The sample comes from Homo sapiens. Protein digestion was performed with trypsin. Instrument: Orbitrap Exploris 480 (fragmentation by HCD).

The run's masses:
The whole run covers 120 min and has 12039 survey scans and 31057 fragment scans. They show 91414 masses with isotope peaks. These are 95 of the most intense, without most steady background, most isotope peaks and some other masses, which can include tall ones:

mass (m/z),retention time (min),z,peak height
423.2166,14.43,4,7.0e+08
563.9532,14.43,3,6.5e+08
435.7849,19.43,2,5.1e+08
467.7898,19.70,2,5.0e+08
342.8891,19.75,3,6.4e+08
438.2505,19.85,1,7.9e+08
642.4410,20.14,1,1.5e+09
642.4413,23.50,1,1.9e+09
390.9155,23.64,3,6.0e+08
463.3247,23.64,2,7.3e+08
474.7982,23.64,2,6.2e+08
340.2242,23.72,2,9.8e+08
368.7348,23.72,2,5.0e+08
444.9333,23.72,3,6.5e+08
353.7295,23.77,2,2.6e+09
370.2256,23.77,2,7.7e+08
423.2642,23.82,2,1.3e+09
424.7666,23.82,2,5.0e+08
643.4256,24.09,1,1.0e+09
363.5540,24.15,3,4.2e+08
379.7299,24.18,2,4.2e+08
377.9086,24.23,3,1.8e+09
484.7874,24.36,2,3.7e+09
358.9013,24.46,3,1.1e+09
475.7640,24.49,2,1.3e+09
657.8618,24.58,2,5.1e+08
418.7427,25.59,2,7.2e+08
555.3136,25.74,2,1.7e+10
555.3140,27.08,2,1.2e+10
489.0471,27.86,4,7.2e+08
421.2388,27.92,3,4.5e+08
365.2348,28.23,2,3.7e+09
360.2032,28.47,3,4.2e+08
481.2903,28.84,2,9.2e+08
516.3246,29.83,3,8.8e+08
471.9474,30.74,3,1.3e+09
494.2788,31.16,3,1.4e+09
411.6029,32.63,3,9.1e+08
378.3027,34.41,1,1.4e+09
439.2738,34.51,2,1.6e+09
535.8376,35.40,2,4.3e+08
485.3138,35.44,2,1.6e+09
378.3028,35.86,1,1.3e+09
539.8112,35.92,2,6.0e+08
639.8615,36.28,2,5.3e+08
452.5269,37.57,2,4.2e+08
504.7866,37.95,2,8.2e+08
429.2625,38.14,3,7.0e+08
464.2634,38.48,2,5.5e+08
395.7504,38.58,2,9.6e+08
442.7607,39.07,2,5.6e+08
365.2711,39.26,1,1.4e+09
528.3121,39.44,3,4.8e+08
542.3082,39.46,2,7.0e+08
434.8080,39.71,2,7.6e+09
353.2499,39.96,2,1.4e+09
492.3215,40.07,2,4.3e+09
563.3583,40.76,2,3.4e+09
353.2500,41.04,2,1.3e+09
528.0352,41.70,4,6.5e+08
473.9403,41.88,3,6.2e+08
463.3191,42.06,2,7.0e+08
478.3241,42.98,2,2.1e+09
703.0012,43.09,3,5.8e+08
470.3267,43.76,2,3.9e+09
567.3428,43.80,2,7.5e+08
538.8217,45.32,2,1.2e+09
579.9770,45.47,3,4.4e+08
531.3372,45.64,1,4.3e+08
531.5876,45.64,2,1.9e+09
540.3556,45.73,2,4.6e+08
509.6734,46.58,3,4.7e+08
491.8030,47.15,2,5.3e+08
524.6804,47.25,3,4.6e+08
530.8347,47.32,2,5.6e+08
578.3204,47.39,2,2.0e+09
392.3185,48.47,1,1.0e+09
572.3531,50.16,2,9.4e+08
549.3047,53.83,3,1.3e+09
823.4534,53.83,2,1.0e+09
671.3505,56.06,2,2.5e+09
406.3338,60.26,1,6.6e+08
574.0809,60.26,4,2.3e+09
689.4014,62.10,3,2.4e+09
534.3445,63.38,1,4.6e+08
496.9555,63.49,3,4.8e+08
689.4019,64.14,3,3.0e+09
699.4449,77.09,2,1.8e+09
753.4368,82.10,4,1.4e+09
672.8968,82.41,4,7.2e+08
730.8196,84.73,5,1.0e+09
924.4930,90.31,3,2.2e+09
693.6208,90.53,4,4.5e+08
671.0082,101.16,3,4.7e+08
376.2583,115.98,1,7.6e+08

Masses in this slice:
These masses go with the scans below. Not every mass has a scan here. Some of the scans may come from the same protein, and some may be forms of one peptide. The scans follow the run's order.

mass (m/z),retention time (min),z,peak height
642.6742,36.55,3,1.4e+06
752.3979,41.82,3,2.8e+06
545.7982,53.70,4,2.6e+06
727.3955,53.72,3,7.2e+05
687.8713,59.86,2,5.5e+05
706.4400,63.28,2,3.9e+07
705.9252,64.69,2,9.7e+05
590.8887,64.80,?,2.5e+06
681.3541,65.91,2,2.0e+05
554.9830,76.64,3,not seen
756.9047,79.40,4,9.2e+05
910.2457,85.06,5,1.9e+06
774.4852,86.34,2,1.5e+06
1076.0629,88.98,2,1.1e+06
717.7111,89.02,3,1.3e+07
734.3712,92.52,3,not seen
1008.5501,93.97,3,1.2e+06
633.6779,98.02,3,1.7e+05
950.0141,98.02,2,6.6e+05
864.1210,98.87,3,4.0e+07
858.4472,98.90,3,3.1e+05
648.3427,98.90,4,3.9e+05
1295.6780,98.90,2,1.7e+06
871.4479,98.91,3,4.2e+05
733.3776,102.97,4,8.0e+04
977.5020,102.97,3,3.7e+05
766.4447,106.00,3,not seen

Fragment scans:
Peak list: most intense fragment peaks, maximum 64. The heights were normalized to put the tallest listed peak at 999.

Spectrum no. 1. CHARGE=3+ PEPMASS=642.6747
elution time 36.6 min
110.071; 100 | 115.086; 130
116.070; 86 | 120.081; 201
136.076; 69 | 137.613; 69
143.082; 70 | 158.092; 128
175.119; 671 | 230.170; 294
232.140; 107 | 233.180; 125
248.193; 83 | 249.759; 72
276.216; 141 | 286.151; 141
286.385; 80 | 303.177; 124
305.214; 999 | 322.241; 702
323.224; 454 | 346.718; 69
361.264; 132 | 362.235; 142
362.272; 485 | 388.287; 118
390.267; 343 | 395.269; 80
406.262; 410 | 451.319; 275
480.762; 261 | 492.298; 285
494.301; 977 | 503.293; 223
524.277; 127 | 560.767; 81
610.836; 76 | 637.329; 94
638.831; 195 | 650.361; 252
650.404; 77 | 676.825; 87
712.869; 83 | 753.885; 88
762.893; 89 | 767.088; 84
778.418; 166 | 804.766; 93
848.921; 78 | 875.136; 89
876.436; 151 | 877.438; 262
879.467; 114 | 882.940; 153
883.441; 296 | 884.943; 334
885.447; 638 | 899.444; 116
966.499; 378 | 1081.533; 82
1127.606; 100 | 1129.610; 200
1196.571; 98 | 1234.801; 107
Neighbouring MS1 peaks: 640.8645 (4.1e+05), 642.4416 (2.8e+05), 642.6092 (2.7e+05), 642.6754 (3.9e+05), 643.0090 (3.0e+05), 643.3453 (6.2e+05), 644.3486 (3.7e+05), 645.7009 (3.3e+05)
Putative peptide: (tmtpro)-GR(me)GAANDSTQFTVAGR (confidence 60%); (tmtpro)-GRGAAND(me)STQFTVAGR (confidence 20%)
Too few site-determining ions to place the modification firmly.
From: Supervillin (SVIL, O95425)
Matched peaks, taking the likeliest candidate:
m/z 305.214: cleaved tag
m/z 175.119: y1
m/z 966.499: y9
m/z 480.762: b7(2+)
m/z 650.361: y6
m/z 503.293: y5
m/z 120.081: immonium F
m/z 638.831: b10(2+)
m/z 778.418: y7
m/z 362.235: b1
m/z 286.151: y3-NH3
m/z 158.092: y1-NH3
m/z 524.277: b8(2+)
m/z 303.177: y3
m/z 879.467: y8
m/z 232.140: y2
m/z 762.893: b12(2+)
m/z 753.885: b12-H2O(2+)
m/z 1081.533: y10

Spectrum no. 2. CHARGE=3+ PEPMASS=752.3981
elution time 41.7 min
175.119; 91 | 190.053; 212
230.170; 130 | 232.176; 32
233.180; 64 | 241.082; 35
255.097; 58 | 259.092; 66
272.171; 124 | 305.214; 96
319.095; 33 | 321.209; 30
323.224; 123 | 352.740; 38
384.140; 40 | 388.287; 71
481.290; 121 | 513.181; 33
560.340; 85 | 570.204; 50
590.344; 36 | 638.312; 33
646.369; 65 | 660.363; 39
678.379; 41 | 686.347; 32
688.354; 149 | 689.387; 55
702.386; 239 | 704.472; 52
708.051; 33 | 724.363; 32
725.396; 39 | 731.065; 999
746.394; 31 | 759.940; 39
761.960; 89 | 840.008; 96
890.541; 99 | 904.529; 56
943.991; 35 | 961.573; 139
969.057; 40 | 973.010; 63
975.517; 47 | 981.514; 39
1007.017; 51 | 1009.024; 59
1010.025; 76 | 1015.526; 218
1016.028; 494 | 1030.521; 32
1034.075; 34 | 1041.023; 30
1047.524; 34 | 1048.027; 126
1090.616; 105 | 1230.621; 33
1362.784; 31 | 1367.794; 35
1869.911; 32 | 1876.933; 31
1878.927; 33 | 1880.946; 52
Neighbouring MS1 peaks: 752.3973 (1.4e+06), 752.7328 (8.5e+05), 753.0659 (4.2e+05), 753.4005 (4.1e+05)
Putative peptide: (ac)-M(ox)EEEGVK(tmtpro)EAGEK(tmtpro)PR (confidence 99%)
From: Pleckstrin homology domain-containing family O member 2 (PLEKHO2, Q8TD55)
Matched peaks:
m/z 731.065: parent-CH4SO(3+)
m/z 190.053: b1
m/z 961.573: y6
m/z 272.171: y2
m/z 481.290: y6(2+)
m/z 1090.616: y7
m/z 890.541: y5
m/z 840.008: y10(2+)
m/z 305.214: cleaved tag
m/z 175.119: y1
m/z 761.960: y8(2+)
m/z 646.369: y12(3+)
m/z 255.097: b2-CH4SO
m/z 904.529: y11(2+)
m/z 689.387: y13(3+)
m/z 704.472: y3
m/z 570.204: b5-CH4SO
m/z 969.057: y12(2+)
m/z 384.140: b3-CH4SO
m/z 352.740: y3(2+)
m/z 513.181: b4-CH4SO
m/z 319.095: b2
m/z 1230.621: b8-CH4SO
m/z 746.394: parent-H2O(3+)

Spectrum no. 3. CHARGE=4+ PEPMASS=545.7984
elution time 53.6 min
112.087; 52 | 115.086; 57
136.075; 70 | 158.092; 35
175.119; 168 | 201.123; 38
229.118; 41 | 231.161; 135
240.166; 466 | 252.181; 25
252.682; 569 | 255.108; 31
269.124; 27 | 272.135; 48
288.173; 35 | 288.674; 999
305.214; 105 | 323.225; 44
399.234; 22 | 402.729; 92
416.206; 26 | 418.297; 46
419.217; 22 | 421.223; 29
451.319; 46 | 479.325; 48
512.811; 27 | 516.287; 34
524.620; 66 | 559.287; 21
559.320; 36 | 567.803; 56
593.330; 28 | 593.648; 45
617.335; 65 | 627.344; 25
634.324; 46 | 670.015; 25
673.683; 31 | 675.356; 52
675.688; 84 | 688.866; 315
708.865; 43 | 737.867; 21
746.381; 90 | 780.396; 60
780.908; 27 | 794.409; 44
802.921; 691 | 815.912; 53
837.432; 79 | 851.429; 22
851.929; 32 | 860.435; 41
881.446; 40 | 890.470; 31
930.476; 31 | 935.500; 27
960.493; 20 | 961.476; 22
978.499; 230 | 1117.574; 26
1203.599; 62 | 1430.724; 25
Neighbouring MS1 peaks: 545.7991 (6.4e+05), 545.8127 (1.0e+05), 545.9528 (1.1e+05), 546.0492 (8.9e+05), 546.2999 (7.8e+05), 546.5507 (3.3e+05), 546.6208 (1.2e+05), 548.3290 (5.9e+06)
Putative peptide: (tmtpro)-RN(deam)LDIERPTYTNLNR (confidence 99%)
From: Tubulin alpha-1B chain (TUBA1B, P68363) (or a close relative)
Matched peaks:
m/z 288.674: b2(2+)
m/z 802.921: y13(2+)
m/z 688.866: y11(2+)
m/z 978.499: y8
m/z 175.119: y1
m/z 231.161: b1(2+)
m/z 305.214: cleaved tag
m/z 402.729: b4(2+)
m/z 746.381: y12(2+)
m/z 136.075: immonium Y
m/z 617.335: y5
m/z 780.396: y6
m/z 567.803: y9(2+)
m/z 112.087: immonium R-NH3
m/z 272.135: y2-NH3
m/z 593.648: b12(3+)
m/z 794.409: y13-NH3(2+)
m/z 229.118: int. N(deam)L
m/z 860.435: y14(2+)
m/z 881.446: y7
m/z 201.123: int. N(deam)L-CO
m/z 559.320: b2-NH3
m/z 158.092: y1-NH3
m/z 516.287: y4
m/z 851.929: y14-NH3(2+)
m/z 593.330: b7-NH3(2+)
m/z 1117.574: y9-NH3
m/z 851.429: y14-H2O(2+)
m/z 399.234: int. IER
m/z 961.476: y8-NH3
m/z 737.867: y12-NH3(2+)
m/z 559.287: y9-NH3(2+)
m/z 960.493: y8-H2O

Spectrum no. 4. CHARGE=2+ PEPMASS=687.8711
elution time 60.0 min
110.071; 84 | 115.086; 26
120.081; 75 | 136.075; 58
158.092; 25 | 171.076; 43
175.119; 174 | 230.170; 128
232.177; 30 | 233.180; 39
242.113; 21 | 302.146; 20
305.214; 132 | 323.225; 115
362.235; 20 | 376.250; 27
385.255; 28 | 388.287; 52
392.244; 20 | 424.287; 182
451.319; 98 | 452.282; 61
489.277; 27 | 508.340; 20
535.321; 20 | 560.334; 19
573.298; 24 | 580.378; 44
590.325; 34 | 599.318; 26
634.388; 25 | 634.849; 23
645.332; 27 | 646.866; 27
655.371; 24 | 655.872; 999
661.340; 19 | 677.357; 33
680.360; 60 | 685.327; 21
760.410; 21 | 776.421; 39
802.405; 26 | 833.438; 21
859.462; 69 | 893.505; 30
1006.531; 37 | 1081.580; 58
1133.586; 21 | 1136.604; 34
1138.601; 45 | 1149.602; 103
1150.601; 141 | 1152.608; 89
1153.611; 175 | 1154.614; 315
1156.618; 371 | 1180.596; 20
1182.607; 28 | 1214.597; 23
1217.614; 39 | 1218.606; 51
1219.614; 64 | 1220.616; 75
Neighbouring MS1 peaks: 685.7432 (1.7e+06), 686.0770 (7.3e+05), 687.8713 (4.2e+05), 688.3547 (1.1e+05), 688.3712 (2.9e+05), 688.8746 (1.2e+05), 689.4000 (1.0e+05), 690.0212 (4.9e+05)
Putative peptide: (tmtpro)-FM(ox)VSTAVGSR (confidence 99%)
From: Supervillin (SVIL, O95425)
Matched peaks:
m/z 655.872: parent-CH4SO(2+)
m/z 424.287: a1
m/z 175.119: y1
m/z 305.214: cleaved tag
m/z 120.081: immonium F
m/z 859.462: y9-CH4SO
m/z 452.282: b1
m/z 776.421: y8
m/z 590.325: y6
m/z 677.357: y7
m/z 893.505: b6-CH4SO
m/z 1182.607: b9-H2O
m/z 489.277: y5
m/z 599.318: b2
m/z 158.092: y1-NH3
m/z 634.388: b3-CH4SO
m/z 573.298: y6-NH3
m/z 302.146: y3-NH3
m/z 535.321: b2-CH4SO

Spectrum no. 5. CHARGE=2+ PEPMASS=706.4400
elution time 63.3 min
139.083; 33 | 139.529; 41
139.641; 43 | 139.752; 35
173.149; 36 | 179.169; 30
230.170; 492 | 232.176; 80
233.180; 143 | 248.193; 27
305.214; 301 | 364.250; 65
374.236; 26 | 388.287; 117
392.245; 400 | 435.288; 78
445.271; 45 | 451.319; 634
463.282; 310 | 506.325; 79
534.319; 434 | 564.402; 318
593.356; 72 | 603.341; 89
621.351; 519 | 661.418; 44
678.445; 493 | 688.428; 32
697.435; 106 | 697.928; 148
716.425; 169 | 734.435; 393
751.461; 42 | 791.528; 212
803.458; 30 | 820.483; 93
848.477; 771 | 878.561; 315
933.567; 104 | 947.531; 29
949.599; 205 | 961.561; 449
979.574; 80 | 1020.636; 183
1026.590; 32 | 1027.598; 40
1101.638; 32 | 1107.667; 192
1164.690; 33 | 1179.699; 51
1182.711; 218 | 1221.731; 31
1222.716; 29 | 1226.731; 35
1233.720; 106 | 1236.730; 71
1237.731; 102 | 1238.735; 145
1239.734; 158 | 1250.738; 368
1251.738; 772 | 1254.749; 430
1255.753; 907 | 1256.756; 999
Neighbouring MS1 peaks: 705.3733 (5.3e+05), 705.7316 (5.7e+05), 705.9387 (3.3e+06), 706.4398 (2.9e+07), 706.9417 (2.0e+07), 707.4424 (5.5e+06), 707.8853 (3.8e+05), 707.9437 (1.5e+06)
Putative peptide: (tmtpro)-QTSLNLK(tmtpro) (confidence 80%)
From: Fanconi anemia group M protein (FANCM, Q8IYD8), if the peptide is right
Matched peaks:
m/z 848.477: b5
m/z 451.319: y1
m/z 621.351: b3
m/z 678.445: y3
m/z 961.561: b6
m/z 534.319: b2
m/z 734.435: b4
m/z 564.402: y2
m/z 878.561: y5
m/z 305.214: cleaved tag
m/z 791.528: y4
m/z 716.425: b4-H2O
m/z 697.928: parent-NH3(2+)
m/z 697.435: parent-H2O(2+)
m/z 933.567: a6
m/z 820.483: a5
m/z 603.341: b3-H2O
m/z 506.325: a2
m/z 593.356: a3
m/z 661.418: y3-NH3

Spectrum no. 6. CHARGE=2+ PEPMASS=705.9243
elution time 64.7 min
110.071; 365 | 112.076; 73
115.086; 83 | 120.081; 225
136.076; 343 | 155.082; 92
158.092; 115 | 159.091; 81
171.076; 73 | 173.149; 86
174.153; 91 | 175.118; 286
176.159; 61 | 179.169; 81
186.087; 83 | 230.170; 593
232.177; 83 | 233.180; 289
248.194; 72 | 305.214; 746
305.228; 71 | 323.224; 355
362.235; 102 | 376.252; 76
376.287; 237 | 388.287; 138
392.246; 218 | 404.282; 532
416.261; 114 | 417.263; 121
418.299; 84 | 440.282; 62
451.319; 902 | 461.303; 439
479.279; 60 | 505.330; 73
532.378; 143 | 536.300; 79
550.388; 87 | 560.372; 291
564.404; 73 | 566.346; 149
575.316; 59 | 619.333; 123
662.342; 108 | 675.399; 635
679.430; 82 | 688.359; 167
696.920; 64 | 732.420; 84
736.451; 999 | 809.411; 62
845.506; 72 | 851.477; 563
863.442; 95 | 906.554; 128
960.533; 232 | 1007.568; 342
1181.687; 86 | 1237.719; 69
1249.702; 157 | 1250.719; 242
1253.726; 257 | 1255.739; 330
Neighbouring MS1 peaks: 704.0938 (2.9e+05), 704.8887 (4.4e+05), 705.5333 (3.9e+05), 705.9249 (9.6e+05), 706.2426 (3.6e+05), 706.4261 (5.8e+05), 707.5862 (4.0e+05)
Putative peptide: (tmtpro)-VGVN(deam)GLDK(tmtpro) (confidence 99%)
From: Osteoclast-stimulating factor 1 (OSTF1, Q92882)
Matched peaks:
m/z 736.451: y4
m/z 451.319: y1
m/z 305.214: cleaved tag
m/z 675.399: b4
m/z 851.477: y5
m/z 404.282: b1
m/z 461.303: b2
m/z 1007.568: y7
m/z 560.372: b3
m/z 376.287: a1
m/z 960.533: b7
m/z 566.346: y2
m/z 532.378: a3
m/z 732.420: b5
m/z 679.430: y3
m/z 845.506: b6
m/z 696.920: parent-H2O(2+)

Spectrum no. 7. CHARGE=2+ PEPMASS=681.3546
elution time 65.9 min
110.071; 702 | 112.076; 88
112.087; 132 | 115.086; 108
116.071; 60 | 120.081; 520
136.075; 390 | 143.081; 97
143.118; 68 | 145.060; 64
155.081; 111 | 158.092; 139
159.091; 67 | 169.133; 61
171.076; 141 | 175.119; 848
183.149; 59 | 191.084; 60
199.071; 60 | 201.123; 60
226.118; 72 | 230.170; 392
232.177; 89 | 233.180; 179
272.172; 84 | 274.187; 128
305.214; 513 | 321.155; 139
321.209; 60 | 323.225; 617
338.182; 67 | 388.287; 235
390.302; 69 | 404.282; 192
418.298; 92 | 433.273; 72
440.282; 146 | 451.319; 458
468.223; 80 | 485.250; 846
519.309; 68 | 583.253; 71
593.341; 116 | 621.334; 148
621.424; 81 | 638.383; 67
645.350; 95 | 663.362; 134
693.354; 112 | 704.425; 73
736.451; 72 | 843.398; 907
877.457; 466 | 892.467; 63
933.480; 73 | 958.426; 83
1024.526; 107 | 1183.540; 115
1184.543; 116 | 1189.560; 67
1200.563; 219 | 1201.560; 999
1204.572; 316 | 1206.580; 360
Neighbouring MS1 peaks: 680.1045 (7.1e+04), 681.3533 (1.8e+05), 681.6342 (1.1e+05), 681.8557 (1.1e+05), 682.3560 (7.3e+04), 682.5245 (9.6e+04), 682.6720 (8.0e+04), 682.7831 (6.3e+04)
Putative peptide: (tmtpro)-VDGSVDFYR (confidence 99%)
From: Ficolin-2 (FCN2, Q15485)
Matched peaks:
m/z 843.398: y7
m/z 175.119: y1
m/z 485.250: y3
m/z 120.081: immonium F
m/z 305.214: cleaved tag
m/z 877.457: b6
m/z 136.075: immonium Y
m/z 404.282: b1
m/z 158.092: y1-NH3
m/z 321.155: y2-NH3
m/z 663.362: b4
m/z 112.087: immonium R-NH3
m/z 1024.526: b7
m/z 645.350: b4-H2O
m/z 958.426: y8
m/z 468.223: y3-NH3
m/z 583.253: y4-NH3
m/z 519.309: b2
m/z 338.182: y2

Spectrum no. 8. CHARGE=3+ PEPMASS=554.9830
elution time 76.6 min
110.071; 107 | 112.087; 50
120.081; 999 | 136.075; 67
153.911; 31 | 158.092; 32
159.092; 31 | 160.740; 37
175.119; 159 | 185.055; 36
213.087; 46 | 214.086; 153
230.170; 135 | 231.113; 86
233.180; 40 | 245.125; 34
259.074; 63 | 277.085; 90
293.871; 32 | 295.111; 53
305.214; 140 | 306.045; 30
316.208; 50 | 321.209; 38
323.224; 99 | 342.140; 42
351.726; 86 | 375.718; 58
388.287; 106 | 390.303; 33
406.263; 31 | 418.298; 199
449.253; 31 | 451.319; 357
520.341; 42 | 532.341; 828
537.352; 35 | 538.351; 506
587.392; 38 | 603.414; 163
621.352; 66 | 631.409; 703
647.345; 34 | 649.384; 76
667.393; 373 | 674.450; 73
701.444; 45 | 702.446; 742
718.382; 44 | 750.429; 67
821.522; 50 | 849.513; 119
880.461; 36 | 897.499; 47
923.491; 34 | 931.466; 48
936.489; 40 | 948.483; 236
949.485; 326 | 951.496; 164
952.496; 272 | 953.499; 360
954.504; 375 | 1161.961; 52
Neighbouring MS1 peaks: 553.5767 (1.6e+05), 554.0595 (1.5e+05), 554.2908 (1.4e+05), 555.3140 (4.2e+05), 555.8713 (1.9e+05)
Putative peptide: (tmtpro)-LNVAFM(ox)ESK(tmtpro) (confidence 99%)
From: Supervillin (SVIL, O95425)
Matched peaks:
m/z 120.081: immonium F
m/z 532.341: b2
m/z 702.446: b4
m/z 631.409: b3
m/z 538.351: y2
m/z 667.393: y3
m/z 451.319: y1
m/z 418.298: b1
m/z 603.414: a3
m/z 305.214: cleaved tag
m/z 849.513: b5
m/z 277.085: int. M(ox)E
m/z 649.384: y3-H2O
m/z 674.450: a4
m/z 750.429: y4-CH4SO
m/z 259.074: int. M(ox)E-H2O
m/z 295.111: int. FM(ox)
m/z 821.522: a5
m/z 897.499: y5-CH4SO
m/z 520.341: y2-H2O
m/z 390.303: a1

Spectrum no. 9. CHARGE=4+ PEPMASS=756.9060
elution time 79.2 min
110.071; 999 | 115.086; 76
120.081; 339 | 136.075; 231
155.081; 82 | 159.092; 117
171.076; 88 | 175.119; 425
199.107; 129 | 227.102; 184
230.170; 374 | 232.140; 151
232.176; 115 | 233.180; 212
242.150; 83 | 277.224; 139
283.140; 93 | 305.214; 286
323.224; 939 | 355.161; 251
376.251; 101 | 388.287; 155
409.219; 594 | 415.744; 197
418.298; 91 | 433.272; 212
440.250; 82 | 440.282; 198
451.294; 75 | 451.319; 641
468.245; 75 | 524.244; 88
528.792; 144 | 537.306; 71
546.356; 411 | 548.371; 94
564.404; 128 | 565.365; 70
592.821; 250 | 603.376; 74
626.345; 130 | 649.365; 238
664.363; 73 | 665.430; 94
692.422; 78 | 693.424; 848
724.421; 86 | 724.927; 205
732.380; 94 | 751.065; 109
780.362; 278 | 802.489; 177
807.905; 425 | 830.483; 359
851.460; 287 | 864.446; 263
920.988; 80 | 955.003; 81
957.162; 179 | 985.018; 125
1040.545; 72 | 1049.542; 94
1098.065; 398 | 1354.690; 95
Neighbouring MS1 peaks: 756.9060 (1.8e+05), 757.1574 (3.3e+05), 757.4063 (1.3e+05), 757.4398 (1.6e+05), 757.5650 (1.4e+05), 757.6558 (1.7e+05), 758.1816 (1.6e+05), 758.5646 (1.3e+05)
Putative peptide: (tmtpro)-QLFHPEQLITGK(tmtpro)EDAANN(deam)YAR (confidence 98%)
From: Tubulin alpha-1B chain (TUBA1B, P68363) (or a close relative)
Matched peaks:
m/z 110.071: immonium H
m/z 693.424: b3
m/z 409.219: y3
m/z 175.119: y1
m/z 807.905: y12(2+)
m/z 546.356: b2
m/z 1098.065: y17(2+)
m/z 830.483: b4
m/z 120.081: immonium F
m/z 305.214: cleaved tag
m/z 780.362: y7
m/z 864.446: y13(2+)
m/z 355.161: int. PEQ
m/z 592.821: b7(2+)
m/z 649.365: b8(2+)
m/z 136.075: immonium Y
m/z 433.272: b1
m/z 415.744: b4(2+)
m/z 227.102: int. PE
m/z 802.489: a4
m/z 528.792: b6(2+)
m/z 199.107: int. PE-CO
m/z 985.018: y15(2+)
m/z 1049.542: y16(2+)
m/z 665.430: a3
m/z 732.380: y17(3+)
m/z 524.244: y4
m/z 242.150: int. QL
m/z 920.988: y14(2+)
m/z 468.245: int. PEQL

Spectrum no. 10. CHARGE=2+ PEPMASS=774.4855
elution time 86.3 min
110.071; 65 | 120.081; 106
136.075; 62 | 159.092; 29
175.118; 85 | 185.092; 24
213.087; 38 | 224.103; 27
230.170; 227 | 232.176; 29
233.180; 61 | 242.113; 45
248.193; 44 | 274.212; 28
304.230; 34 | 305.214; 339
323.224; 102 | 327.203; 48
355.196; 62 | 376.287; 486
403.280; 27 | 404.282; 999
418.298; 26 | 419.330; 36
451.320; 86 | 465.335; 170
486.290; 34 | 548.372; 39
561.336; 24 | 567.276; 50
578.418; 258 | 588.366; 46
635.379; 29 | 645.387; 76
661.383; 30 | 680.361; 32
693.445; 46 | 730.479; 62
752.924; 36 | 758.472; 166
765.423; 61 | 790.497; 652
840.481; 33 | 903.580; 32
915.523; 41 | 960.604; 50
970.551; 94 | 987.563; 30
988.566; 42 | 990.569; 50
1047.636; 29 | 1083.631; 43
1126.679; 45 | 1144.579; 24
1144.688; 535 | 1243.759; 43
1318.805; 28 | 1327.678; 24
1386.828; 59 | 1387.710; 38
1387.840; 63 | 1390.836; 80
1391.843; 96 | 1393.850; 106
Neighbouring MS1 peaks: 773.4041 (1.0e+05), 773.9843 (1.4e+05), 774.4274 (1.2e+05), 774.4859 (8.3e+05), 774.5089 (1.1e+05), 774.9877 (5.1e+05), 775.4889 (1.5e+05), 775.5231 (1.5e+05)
Putative peptide: no confident match

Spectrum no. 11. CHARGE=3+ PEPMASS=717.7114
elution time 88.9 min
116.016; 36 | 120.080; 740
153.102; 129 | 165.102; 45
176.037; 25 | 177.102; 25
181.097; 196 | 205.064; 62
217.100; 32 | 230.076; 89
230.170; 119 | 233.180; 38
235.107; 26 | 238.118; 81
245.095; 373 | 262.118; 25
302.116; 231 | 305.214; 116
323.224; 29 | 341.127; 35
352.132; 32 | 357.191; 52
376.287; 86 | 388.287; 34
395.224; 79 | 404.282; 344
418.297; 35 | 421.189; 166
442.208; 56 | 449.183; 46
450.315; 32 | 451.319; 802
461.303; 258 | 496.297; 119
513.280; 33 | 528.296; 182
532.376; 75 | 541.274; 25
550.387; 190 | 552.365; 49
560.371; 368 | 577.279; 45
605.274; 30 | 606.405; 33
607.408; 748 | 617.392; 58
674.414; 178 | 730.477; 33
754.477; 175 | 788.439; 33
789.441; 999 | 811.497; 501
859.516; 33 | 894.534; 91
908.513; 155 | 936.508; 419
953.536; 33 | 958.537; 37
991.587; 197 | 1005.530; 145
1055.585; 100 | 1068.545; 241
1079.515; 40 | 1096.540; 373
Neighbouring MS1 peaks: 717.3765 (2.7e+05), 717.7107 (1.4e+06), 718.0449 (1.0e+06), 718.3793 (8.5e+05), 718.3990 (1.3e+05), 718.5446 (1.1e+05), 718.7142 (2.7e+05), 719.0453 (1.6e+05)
Putative peptide: (tmtpro)-VGVNDFC(cam)PM(ox)GFGVK(tmtpro) (confidence 99%)
From: Biglycan (BGN, P21810)
Matched peaks:
m/z 789.441: b5
m/z 451.319: y1
m/z 607.408: y3
m/z 120.080: immonium F
m/z 811.497: y5
m/z 936.508: b6
m/z 1096.540: b7
m/z 245.095: int. PM(ox)
m/z 560.371: b3
m/z 404.282: b1
m/z 461.303: b2
m/z 1068.545: a7
m/z 302.116: int. PM(ox)G
m/z 991.587: y7-CH4SO
m/z 550.387: y2
m/z 528.296: y7(2+)
m/z 674.414: b4
m/z 754.477: y4
m/z 908.513: a6
m/z 496.297: y7-CH4SO(2+)
m/z 305.214: cleaved tag
m/z 1055.585: y7
m/z 894.534: y6-CH4SO
m/z 230.076: int. ND
m/z 376.287: a1
m/z 532.376: a3
m/z 205.064: int. M(ox)G
m/z 449.183: int. PM(ox)GF
m/z 1079.515: b7-NH3
m/z 958.537: y6
m/z 352.132: int. M(ox)GF
m/z 217.100: int. PM(ox)-CO
m/z 605.274: int. PM(ox)GFGV
m/z 262.118: int. GFG

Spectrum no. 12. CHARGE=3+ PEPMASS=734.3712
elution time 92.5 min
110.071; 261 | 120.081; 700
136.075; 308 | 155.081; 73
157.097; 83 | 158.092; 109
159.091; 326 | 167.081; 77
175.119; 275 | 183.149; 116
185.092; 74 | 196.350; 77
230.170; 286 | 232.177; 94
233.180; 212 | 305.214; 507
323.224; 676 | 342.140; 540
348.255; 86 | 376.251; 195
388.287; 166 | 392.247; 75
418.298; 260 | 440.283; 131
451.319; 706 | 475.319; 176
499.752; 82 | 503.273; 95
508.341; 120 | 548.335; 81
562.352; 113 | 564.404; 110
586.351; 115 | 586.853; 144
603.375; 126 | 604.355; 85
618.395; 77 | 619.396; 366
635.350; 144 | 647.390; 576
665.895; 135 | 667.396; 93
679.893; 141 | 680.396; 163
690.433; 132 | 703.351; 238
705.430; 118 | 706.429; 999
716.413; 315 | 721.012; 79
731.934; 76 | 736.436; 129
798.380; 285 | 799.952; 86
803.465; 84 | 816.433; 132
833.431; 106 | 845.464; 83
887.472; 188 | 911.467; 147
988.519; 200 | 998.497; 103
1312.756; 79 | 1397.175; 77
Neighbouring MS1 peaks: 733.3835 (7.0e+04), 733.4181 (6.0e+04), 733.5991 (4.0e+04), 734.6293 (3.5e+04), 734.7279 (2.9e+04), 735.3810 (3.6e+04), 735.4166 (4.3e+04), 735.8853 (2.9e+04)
Putative peptide: (tmtpro)-AVC(cam)M(diox)LSNTTAIAEAWAR (confidence 90%)
From: Tubulin alpha-1B chain (TUBA1B, P68363) (or a close relative)
Matched peaks:
m/z 305.214: cleaved tag
m/z 159.091: immonium W
m/z 798.380: b4
m/z 175.119: y1
m/z 703.351: y6
m/z 988.519: y9
m/z 376.251: b1
m/z 887.472: y8
m/z 475.319: b2
m/z 911.467: b5
m/z 635.350: b3
m/z 816.433: y7
m/z 158.092: y1-NH3
m/z 998.497: b6
m/z 503.273: y4
m/z 348.255: a1

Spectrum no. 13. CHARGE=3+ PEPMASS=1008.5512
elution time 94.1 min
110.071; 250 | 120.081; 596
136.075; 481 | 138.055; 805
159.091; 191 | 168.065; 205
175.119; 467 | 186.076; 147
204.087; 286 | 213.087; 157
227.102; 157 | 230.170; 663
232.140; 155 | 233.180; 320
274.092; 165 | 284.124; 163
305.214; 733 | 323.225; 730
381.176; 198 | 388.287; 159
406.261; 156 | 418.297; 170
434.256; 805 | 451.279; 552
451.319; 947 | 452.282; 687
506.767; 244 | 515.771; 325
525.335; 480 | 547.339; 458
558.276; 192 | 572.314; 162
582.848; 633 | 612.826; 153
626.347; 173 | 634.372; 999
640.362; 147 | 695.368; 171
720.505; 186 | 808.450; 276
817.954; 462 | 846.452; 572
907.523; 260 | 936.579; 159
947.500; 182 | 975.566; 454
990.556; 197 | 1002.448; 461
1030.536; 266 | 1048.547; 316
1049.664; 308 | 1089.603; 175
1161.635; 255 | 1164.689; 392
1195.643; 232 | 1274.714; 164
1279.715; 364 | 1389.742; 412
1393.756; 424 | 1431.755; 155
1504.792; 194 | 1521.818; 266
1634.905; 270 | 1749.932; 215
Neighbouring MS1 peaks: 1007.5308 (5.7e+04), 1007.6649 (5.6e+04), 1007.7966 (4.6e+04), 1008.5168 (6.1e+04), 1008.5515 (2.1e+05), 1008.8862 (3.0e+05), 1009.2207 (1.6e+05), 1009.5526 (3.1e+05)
Putative peptide: (tmtpro)-EISPDTTLLDLQNN(deam)DISELRK(tmtpro) (confidence 99%)
From: Biglycan (BGN, P21810)
Matched peaks:
m/z 634.372: b3
m/z 451.319: y1
m/z 434.256: b1
m/z 305.214: cleaved tag
m/z 582.848: y7(2+)
m/z 846.452: b5
m/z 525.335: y6(2+)
m/z 817.954: y11(2+)
m/z 547.339: b2
m/z 1393.756: y9
m/z 1389.742: b10
m/z 1164.689: y7
m/z 1279.715: y8
m/z 1048.547: b7
m/z 1049.664: y6
m/z 1634.905: y11
m/z 1030.536: b7-H2O
m/z 1521.818: y10
m/z 1161.635: b8
m/z 1195.643: y18(2+)
m/z 1749.932: y12
m/z 1504.792: y10-NH3
m/z 720.505: y3
m/z 947.500: b6
m/z 1089.603: y16(2+)
m/z 1274.714: b9
m/z 936.579: y5
m/z 213.087: int. PD
m/z 406.261: a1
m/z 640.362: y8(2+)

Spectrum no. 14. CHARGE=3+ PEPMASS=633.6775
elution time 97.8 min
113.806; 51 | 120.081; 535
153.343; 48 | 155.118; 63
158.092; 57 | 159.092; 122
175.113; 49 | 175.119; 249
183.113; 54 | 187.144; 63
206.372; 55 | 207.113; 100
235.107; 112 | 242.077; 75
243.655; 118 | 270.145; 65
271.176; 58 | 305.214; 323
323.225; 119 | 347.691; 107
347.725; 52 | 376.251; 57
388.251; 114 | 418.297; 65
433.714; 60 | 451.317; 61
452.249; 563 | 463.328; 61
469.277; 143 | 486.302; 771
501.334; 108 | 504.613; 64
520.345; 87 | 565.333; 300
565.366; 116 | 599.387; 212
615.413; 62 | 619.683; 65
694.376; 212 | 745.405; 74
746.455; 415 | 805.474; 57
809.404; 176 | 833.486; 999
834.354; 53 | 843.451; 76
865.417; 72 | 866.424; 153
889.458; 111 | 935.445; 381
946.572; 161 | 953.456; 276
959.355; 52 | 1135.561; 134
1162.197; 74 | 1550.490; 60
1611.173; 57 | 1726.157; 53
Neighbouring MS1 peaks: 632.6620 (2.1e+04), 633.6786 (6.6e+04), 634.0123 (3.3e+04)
Putative peptide: (tmtpro)-M(ox)IEN(deam)GSLSFLPTLR (confidence 99%)
From: Biglycan (BGN, P21810)
Matched peaks:
m/z 833.486: y7
m/z 486.302: y4
m/z 452.249: b1
m/z 120.081: immonium F
m/z 746.455: y6
m/z 935.445: b6-H2O
m/z 305.214: cleaved tag
m/z 565.333: b2
m/z 953.456: b6
m/z 175.119: y1
m/z 694.376: b3
m/z 599.387: y5
m/z 809.404: b4
m/z 946.572: y8
m/z 866.424: b5
m/z 469.277: y4-NH3
m/z 1135.561: b8-H2O
m/z 243.655: y4(2+)
m/z 235.107: int. SF
m/z 889.458: b6-CH4SO
m/z 501.334: b2-CH4SO
m/z 207.113: int. SF-CO
m/z 745.405: b4-CH4SO
m/z 271.176: y2-NH3
m/z 158.092: y1-NH3

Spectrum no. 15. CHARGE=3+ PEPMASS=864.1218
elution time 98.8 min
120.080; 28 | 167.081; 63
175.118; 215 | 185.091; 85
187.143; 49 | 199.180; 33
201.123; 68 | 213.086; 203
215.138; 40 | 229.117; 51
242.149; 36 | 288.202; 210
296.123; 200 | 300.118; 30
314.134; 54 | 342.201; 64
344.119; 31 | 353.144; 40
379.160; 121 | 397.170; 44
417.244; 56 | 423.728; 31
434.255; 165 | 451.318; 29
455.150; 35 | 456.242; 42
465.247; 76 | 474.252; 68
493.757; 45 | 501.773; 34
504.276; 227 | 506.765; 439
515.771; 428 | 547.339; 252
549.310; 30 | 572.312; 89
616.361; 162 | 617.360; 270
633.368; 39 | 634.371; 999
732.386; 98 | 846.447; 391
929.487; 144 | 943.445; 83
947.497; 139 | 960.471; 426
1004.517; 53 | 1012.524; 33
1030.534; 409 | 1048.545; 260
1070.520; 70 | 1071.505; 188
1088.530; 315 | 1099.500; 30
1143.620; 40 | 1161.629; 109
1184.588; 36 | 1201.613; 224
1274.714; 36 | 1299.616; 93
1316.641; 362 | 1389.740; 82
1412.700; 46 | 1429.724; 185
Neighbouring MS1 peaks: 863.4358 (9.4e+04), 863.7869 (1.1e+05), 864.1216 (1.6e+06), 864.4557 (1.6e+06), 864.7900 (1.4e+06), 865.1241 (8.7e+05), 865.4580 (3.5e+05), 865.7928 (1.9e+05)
Relative to scan 13, the neutral mass is about 433.29 Da lighter. The peaks in common include scan 13's b2, b3, b5, b6, b7, b8, b9 and b10. Shifted by that mass: that scan's y9 to 960.471 (y8 here), y10 to 1088.530 (y9 here), y11 to 1201.613 (y10 here), y12 to 1316.641 (y11 here).
Putative peptide: (tmtpro)-EISPDTTLLDLQNNDISELR (confidence 99%)
From: Biglycan (BGN, P21810)
Matched peaks:
m/z 634.371: b3
m/z 960.471: y8
m/z 1030.534: b7-H2O
m/z 846.447: b5
m/z 1316.641: y11
m/z 1088.530: y9
m/z 617.360: y5
m/z 1048.545: b7
m/z 547.339: b2
m/z 504.276: y4
m/z 1201.613: y10
m/z 175.118: y1
m/z 288.202: y2
m/z 213.086: int. PD
m/z 296.123: int. PDT-H2O
m/z 1071.505: y9-NH3
m/z 1429.724: y12
m/z 434.255: b1
m/z 616.361: b3-H2O
m/z 929.487: b6-H2O
m/z 947.497: b6
m/z 1161.629: b8
m/z 732.386: y6
m/z 1299.616: y11-NH3
m/z 185.091: int. SP
m/z 943.445: y8-NH3
m/z 1389.740: b10
m/z 1070.520: y9-H2O
m/z 201.123: int. IS
m/z 342.201: int. LLD
m/z 167.081: int. SP-H2O
m/z 417.244: y3
m/z 314.134: int. PDT
m/z 229.117: int. LD
m/z 187.143: int. TL-CO
m/z 1412.700: y12-NH3
m/z 1143.620: b8-H2O
m/z 215.138: int. TL
m/z 242.149: int. LQ
m/z 1274.714: b9
m/z 1184.588: y10-NH3
m/z 344.119: int. NND
m/z 300.118: int. SPD

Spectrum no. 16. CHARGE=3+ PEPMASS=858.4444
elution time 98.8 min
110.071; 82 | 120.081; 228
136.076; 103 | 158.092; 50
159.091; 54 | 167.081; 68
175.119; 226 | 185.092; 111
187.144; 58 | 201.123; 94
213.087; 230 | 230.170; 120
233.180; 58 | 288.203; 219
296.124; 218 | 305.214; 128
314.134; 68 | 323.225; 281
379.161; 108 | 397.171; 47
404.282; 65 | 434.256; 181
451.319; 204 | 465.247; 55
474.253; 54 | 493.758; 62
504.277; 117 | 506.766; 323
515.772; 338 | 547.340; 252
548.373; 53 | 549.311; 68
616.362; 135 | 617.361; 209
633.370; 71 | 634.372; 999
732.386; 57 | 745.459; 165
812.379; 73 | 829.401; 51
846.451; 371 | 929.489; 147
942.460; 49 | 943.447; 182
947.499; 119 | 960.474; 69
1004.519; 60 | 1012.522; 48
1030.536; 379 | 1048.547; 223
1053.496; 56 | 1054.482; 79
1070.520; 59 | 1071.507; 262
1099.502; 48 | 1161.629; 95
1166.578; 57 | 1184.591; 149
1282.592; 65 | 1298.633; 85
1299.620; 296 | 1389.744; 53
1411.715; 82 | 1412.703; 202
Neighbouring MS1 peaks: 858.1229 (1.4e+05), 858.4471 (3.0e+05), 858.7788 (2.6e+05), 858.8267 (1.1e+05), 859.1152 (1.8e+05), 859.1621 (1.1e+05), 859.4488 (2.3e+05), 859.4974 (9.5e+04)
Compared with scan 15, the neutral mass is about 17.03 Da lighter. The peaks in common include that scan's b7, b8, b10, y1, y2, y4, y5 and y6. Moved by the same mass: scan 15's y8 to 943.447, y9 to 1071.507, y10 to 1184.591, y11 to 1299.620, y12 to 1412.703.
Putative peptide: (tmtpro)-EISPDTTLLDLQNN(-nh3)DISELR (confidence 50%); (tmtpro)-EISPDTTLLDLQ(-nh3)NNDISELR (confidence 20%)
Too few site-determining ions to place the modification firmly.
From: Biglycan (BGN, P21810), if the peptide is right
Matched peaks, taking the likeliest candidate:
m/z 634.372: b3
m/z 1030.536: b7-H2O
m/z 846.451: b5
m/z 1299.620: y11
m/z 1071.507: y9
m/z 547.340: b2
m/z 213.087: int. PD
m/z 175.119: y1
m/z 1048.547: b7
m/z 288.203: y2
m/z 296.124: int. PDT-H2O
m/z 617.361: y5
m/z 1412.703: y12
m/z 943.447: y8
m/z 434.256: b1
m/z 1184.591: y10
m/z 929.489: b6-H2O
m/z 616.362: b3-H2O
m/z 305.214: cleaved tag
m/z 947.499: b6
m/z 504.277: y4
m/z 185.092: int. SP
m/z 1161.629: b8
m/z 201.123: int. IS
m/z 1054.482: y9-NH3
m/z 812.379: y7-NH3
m/z 167.081: int. SP-H2O
m/z 314.134: int. PDT
m/z 1282.592: y11-NH3
m/z 732.386: y6
m/z 1166.578: y10-H2O
m/z 1053.496: y9-H2O
m/z 1389.744: b10
m/z 829.401: y7
m/z 158.092: y1-NH3

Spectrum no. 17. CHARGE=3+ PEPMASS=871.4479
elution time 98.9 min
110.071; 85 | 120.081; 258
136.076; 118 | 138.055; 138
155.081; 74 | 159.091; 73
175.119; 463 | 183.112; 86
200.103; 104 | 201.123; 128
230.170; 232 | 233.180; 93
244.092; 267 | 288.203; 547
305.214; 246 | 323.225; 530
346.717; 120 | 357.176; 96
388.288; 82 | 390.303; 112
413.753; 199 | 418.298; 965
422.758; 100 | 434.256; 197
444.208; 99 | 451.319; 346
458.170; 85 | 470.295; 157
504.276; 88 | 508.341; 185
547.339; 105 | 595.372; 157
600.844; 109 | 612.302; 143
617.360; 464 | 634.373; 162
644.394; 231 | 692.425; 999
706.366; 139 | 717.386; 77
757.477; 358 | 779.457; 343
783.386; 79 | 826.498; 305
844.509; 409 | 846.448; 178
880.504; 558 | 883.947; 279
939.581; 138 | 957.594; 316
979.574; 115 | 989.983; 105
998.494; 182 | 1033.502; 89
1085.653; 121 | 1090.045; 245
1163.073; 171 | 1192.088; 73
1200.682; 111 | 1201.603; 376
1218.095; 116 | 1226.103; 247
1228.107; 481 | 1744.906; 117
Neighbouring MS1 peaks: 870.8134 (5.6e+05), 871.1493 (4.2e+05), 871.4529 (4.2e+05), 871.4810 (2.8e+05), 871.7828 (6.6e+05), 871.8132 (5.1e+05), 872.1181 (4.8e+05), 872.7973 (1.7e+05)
Putative peptide: no peptide assigned

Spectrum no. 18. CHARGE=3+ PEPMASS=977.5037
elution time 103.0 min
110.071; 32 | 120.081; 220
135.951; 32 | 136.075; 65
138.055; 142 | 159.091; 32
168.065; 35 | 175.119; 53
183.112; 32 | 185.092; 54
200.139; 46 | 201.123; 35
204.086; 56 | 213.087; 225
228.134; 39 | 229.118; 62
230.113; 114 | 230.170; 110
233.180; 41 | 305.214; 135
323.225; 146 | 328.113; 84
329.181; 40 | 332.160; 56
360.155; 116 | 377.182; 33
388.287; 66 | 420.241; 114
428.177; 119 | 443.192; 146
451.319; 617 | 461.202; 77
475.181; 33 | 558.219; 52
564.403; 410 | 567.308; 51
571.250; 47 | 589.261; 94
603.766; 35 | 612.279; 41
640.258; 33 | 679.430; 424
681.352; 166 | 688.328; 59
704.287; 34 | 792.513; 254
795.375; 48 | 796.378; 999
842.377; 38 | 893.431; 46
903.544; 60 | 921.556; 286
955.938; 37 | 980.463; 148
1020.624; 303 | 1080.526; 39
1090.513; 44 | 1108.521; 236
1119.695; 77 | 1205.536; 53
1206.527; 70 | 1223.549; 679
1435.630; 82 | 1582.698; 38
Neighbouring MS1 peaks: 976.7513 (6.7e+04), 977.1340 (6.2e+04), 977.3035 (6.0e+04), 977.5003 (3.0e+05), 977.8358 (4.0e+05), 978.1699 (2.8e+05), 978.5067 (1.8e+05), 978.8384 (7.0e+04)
Putative peptide: (tmtpro)-DFNDPSQDPDFTQVVELDLK(tmtpro) (confidence 99%)
From: Cytoplasmic aconitate hydratase (ACO1, P21399)
Matched peaks:
m/z 796.378: b4
m/z 1223.549: b8
m/z 451.319: y1
m/z 679.430: y3
m/z 564.403: y2
m/z 1020.624: y6
m/z 921.556: y5
m/z 792.513: y4
m/z 1108.521: b7
m/z 213.087: int. DP
m/z 120.081: immonium F
m/z 681.352: b3
m/z 980.463: b6
m/z 305.214: cleaved tag
m/z 428.177: int. DPSQ
m/z 360.155: int. PDF
m/z 420.241: b1
m/z 230.113: int. TQ
m/z 589.261: int. PDFTQ
m/z 328.113: int. DPD
m/z 1435.630: b10
m/z 461.202: int. PDFT
m/z 1119.695: y7
m/z 1206.527: b8-NH3
m/z 229.118: int. VE
m/z 903.544: y5-H2O
m/z 688.328: int. PDFTQV
m/z 185.092: int. PS
m/z 1205.536: b8-H2O
m/z 567.308: b2
m/z 200.139: int. QV-CO
m/z 893.431: b5
m/z 1090.513: b7-H2O
m/z 329.181: int. TQV
m/z 1080.526: a7
m/z 228.134: int. QV
m/z 1582.698: b11
m/z 201.123: int. VE-CO
m/z 475.181: int. DPDF
m/z 640.258: int. PSQDPD
m/z 377.182: int. FTQ

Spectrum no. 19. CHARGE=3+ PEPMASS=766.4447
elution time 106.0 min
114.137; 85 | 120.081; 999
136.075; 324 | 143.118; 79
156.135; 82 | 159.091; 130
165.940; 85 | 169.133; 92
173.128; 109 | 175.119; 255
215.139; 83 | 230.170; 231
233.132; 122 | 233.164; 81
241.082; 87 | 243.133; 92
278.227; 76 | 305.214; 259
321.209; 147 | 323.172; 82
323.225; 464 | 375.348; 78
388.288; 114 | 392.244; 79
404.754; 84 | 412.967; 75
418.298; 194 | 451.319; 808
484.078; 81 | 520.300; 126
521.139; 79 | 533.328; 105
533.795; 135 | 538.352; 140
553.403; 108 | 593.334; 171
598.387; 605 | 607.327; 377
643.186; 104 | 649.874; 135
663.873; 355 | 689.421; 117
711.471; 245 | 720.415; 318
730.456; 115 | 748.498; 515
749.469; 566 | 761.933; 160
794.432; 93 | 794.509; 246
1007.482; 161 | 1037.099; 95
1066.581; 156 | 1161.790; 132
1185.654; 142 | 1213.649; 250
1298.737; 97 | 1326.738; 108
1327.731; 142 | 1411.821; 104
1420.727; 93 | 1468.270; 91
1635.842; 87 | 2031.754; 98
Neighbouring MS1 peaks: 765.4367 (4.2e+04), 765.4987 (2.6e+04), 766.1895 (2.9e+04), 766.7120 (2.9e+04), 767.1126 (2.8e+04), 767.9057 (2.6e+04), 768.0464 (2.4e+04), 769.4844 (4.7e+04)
Putative peptide: (tmtpro)-RLDFTEFLLM(ox)IFK(tmtpro) (confidence 98%)
From: Filaggrin-2 (FLG2, Q5D862), a common contaminant
Matched peaks:
m/z 120.081: immonium F
m/z 451.319: y1
m/z 598.387: y2
m/z 607.327: b7(2+)
m/z 663.873: b8(2+)
m/z 720.415: b9(2+)
m/z 305.214: cleaved tag
m/z 1213.649: b7
m/z 794.509: y4-CH4SO
m/z 711.471: y3
m/z 1066.581: b6
m/z 1185.654: a7
m/z 1327.731: b8 isotope
m/z 533.795: b6(2+)
m/z 689.421: b3
m/z 1326.738: b8
m/z 1298.737: a8

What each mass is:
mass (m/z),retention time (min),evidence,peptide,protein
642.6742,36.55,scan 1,(tmtpro)-GR(me)GAANDSTQFTVAGR (site uncertain),SVIL
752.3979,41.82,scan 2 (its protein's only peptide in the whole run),(ac)-M(ox)EEEGVK(tmtpro)EAGEK(tmtpro)PR,PLEKHO2 (rests on one peptide)
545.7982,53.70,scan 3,(tmtpro)-RN(deam)LDIERPTYTNLNR,TUBA1B (or a close relative)
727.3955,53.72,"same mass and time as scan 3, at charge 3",(tmtpro)-RN(deam)LDIERPTYTNLNR,TUBA1B (or a close relative)
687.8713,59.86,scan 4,(tmtpro)-FM(ox)VSTAVGSR,SVIL
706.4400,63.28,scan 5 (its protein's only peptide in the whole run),(tmtpro)-QTSLNLK(tmtpro) (uncertain),"FANCM, if the peptide is right (rests on one peptide)"
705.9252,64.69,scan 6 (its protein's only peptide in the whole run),(tmtpro)-VGVN(deam)GLDK(tmtpro),OSTF1 (rests on one peptide)
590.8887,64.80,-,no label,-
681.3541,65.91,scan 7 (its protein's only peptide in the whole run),(tmtpro)-VDGSVDFYR,FCN2 (rests on one peptide)
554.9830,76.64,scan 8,(tmtpro)-LNVAFM(ox)ESK(tmtpro),SVIL
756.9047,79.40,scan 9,(tmtpro)-QLFHPEQLITGK(tmtpro)EDAANN(deam)YAR,TUBA1B (or a close relative)
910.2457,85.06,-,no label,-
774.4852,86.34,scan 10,no label,-
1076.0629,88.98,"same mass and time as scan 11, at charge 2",(tmtpro)-VGVNDFC(cam)PM(ox)GFGVK(tmtpro),BGN
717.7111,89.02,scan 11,(tmtpro)-VGVNDFC(cam)PM(ox)GFGVK(tmtpro),BGN
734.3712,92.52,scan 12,(tmtpro)-AVC(cam)M(diox)LSNTTAIAEAWAR,TUBA1B (or a close relative)
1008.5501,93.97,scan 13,(tmtpro)-EISPDTTLLDLQNN(deam)DISELRK(tmtpro),BGN
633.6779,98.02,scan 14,(tmtpro)-M(ox)IEN(deam)GSLSFLPTLR,BGN
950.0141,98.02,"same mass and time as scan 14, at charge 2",(tmtpro)-M(ox)IEN(deam)GSLSFLPTLR,BGN
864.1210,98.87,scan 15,(tmtpro)-EISPDTTLLDLQNNDISELR,BGN
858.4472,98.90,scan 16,(tmtpro)-EISPDTTLLDLQNN(-nh3)DISELR (uncertain),"BGN, if the peptide is right"
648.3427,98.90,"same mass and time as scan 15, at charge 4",(tmtpro)-EISPDTTLLDLQNNDISELR,BGN
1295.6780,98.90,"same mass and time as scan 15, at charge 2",(tmtpro)-EISPDTTLLDLQNNDISELR,BGN
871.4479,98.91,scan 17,no label,-
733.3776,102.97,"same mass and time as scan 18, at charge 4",(tmtpro)-DFNDPSQDPDFTQVVELDLK(tmtpro),ACO1
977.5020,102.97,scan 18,(tmtpro)-DFNDPSQDPDFTQVVELDLK(tmtpro),ACO1
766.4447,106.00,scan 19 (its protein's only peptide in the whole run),(tmtpro)-RLDFTEFLLM(ox)IFK(tmtpro),"FLG2, a contaminant (rests on one peptide)"

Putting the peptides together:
- Scans 1, 4 and 8: 3 peptides of Supervillin (SVIL, O95425). These scans cover residues 1202-1217, 1383-1391 and 1787-1796 of its 2214 residues.
- Scans 3, 9 and 12: 3 peptides of Tubulin alpha-1B chain (TUBA1B, P68363). These scans cover residues 85-105, 215-229 and 374-390 of its 451 residues. Each could also come from a close relative.
- Scans 11, 13, 14 and 15: 4 peptides of Biglycan (BGN, P21810). These scans cover residues 87-107, 267-280 and 315-328 of its 368 residues. Scan 16 may belong here too.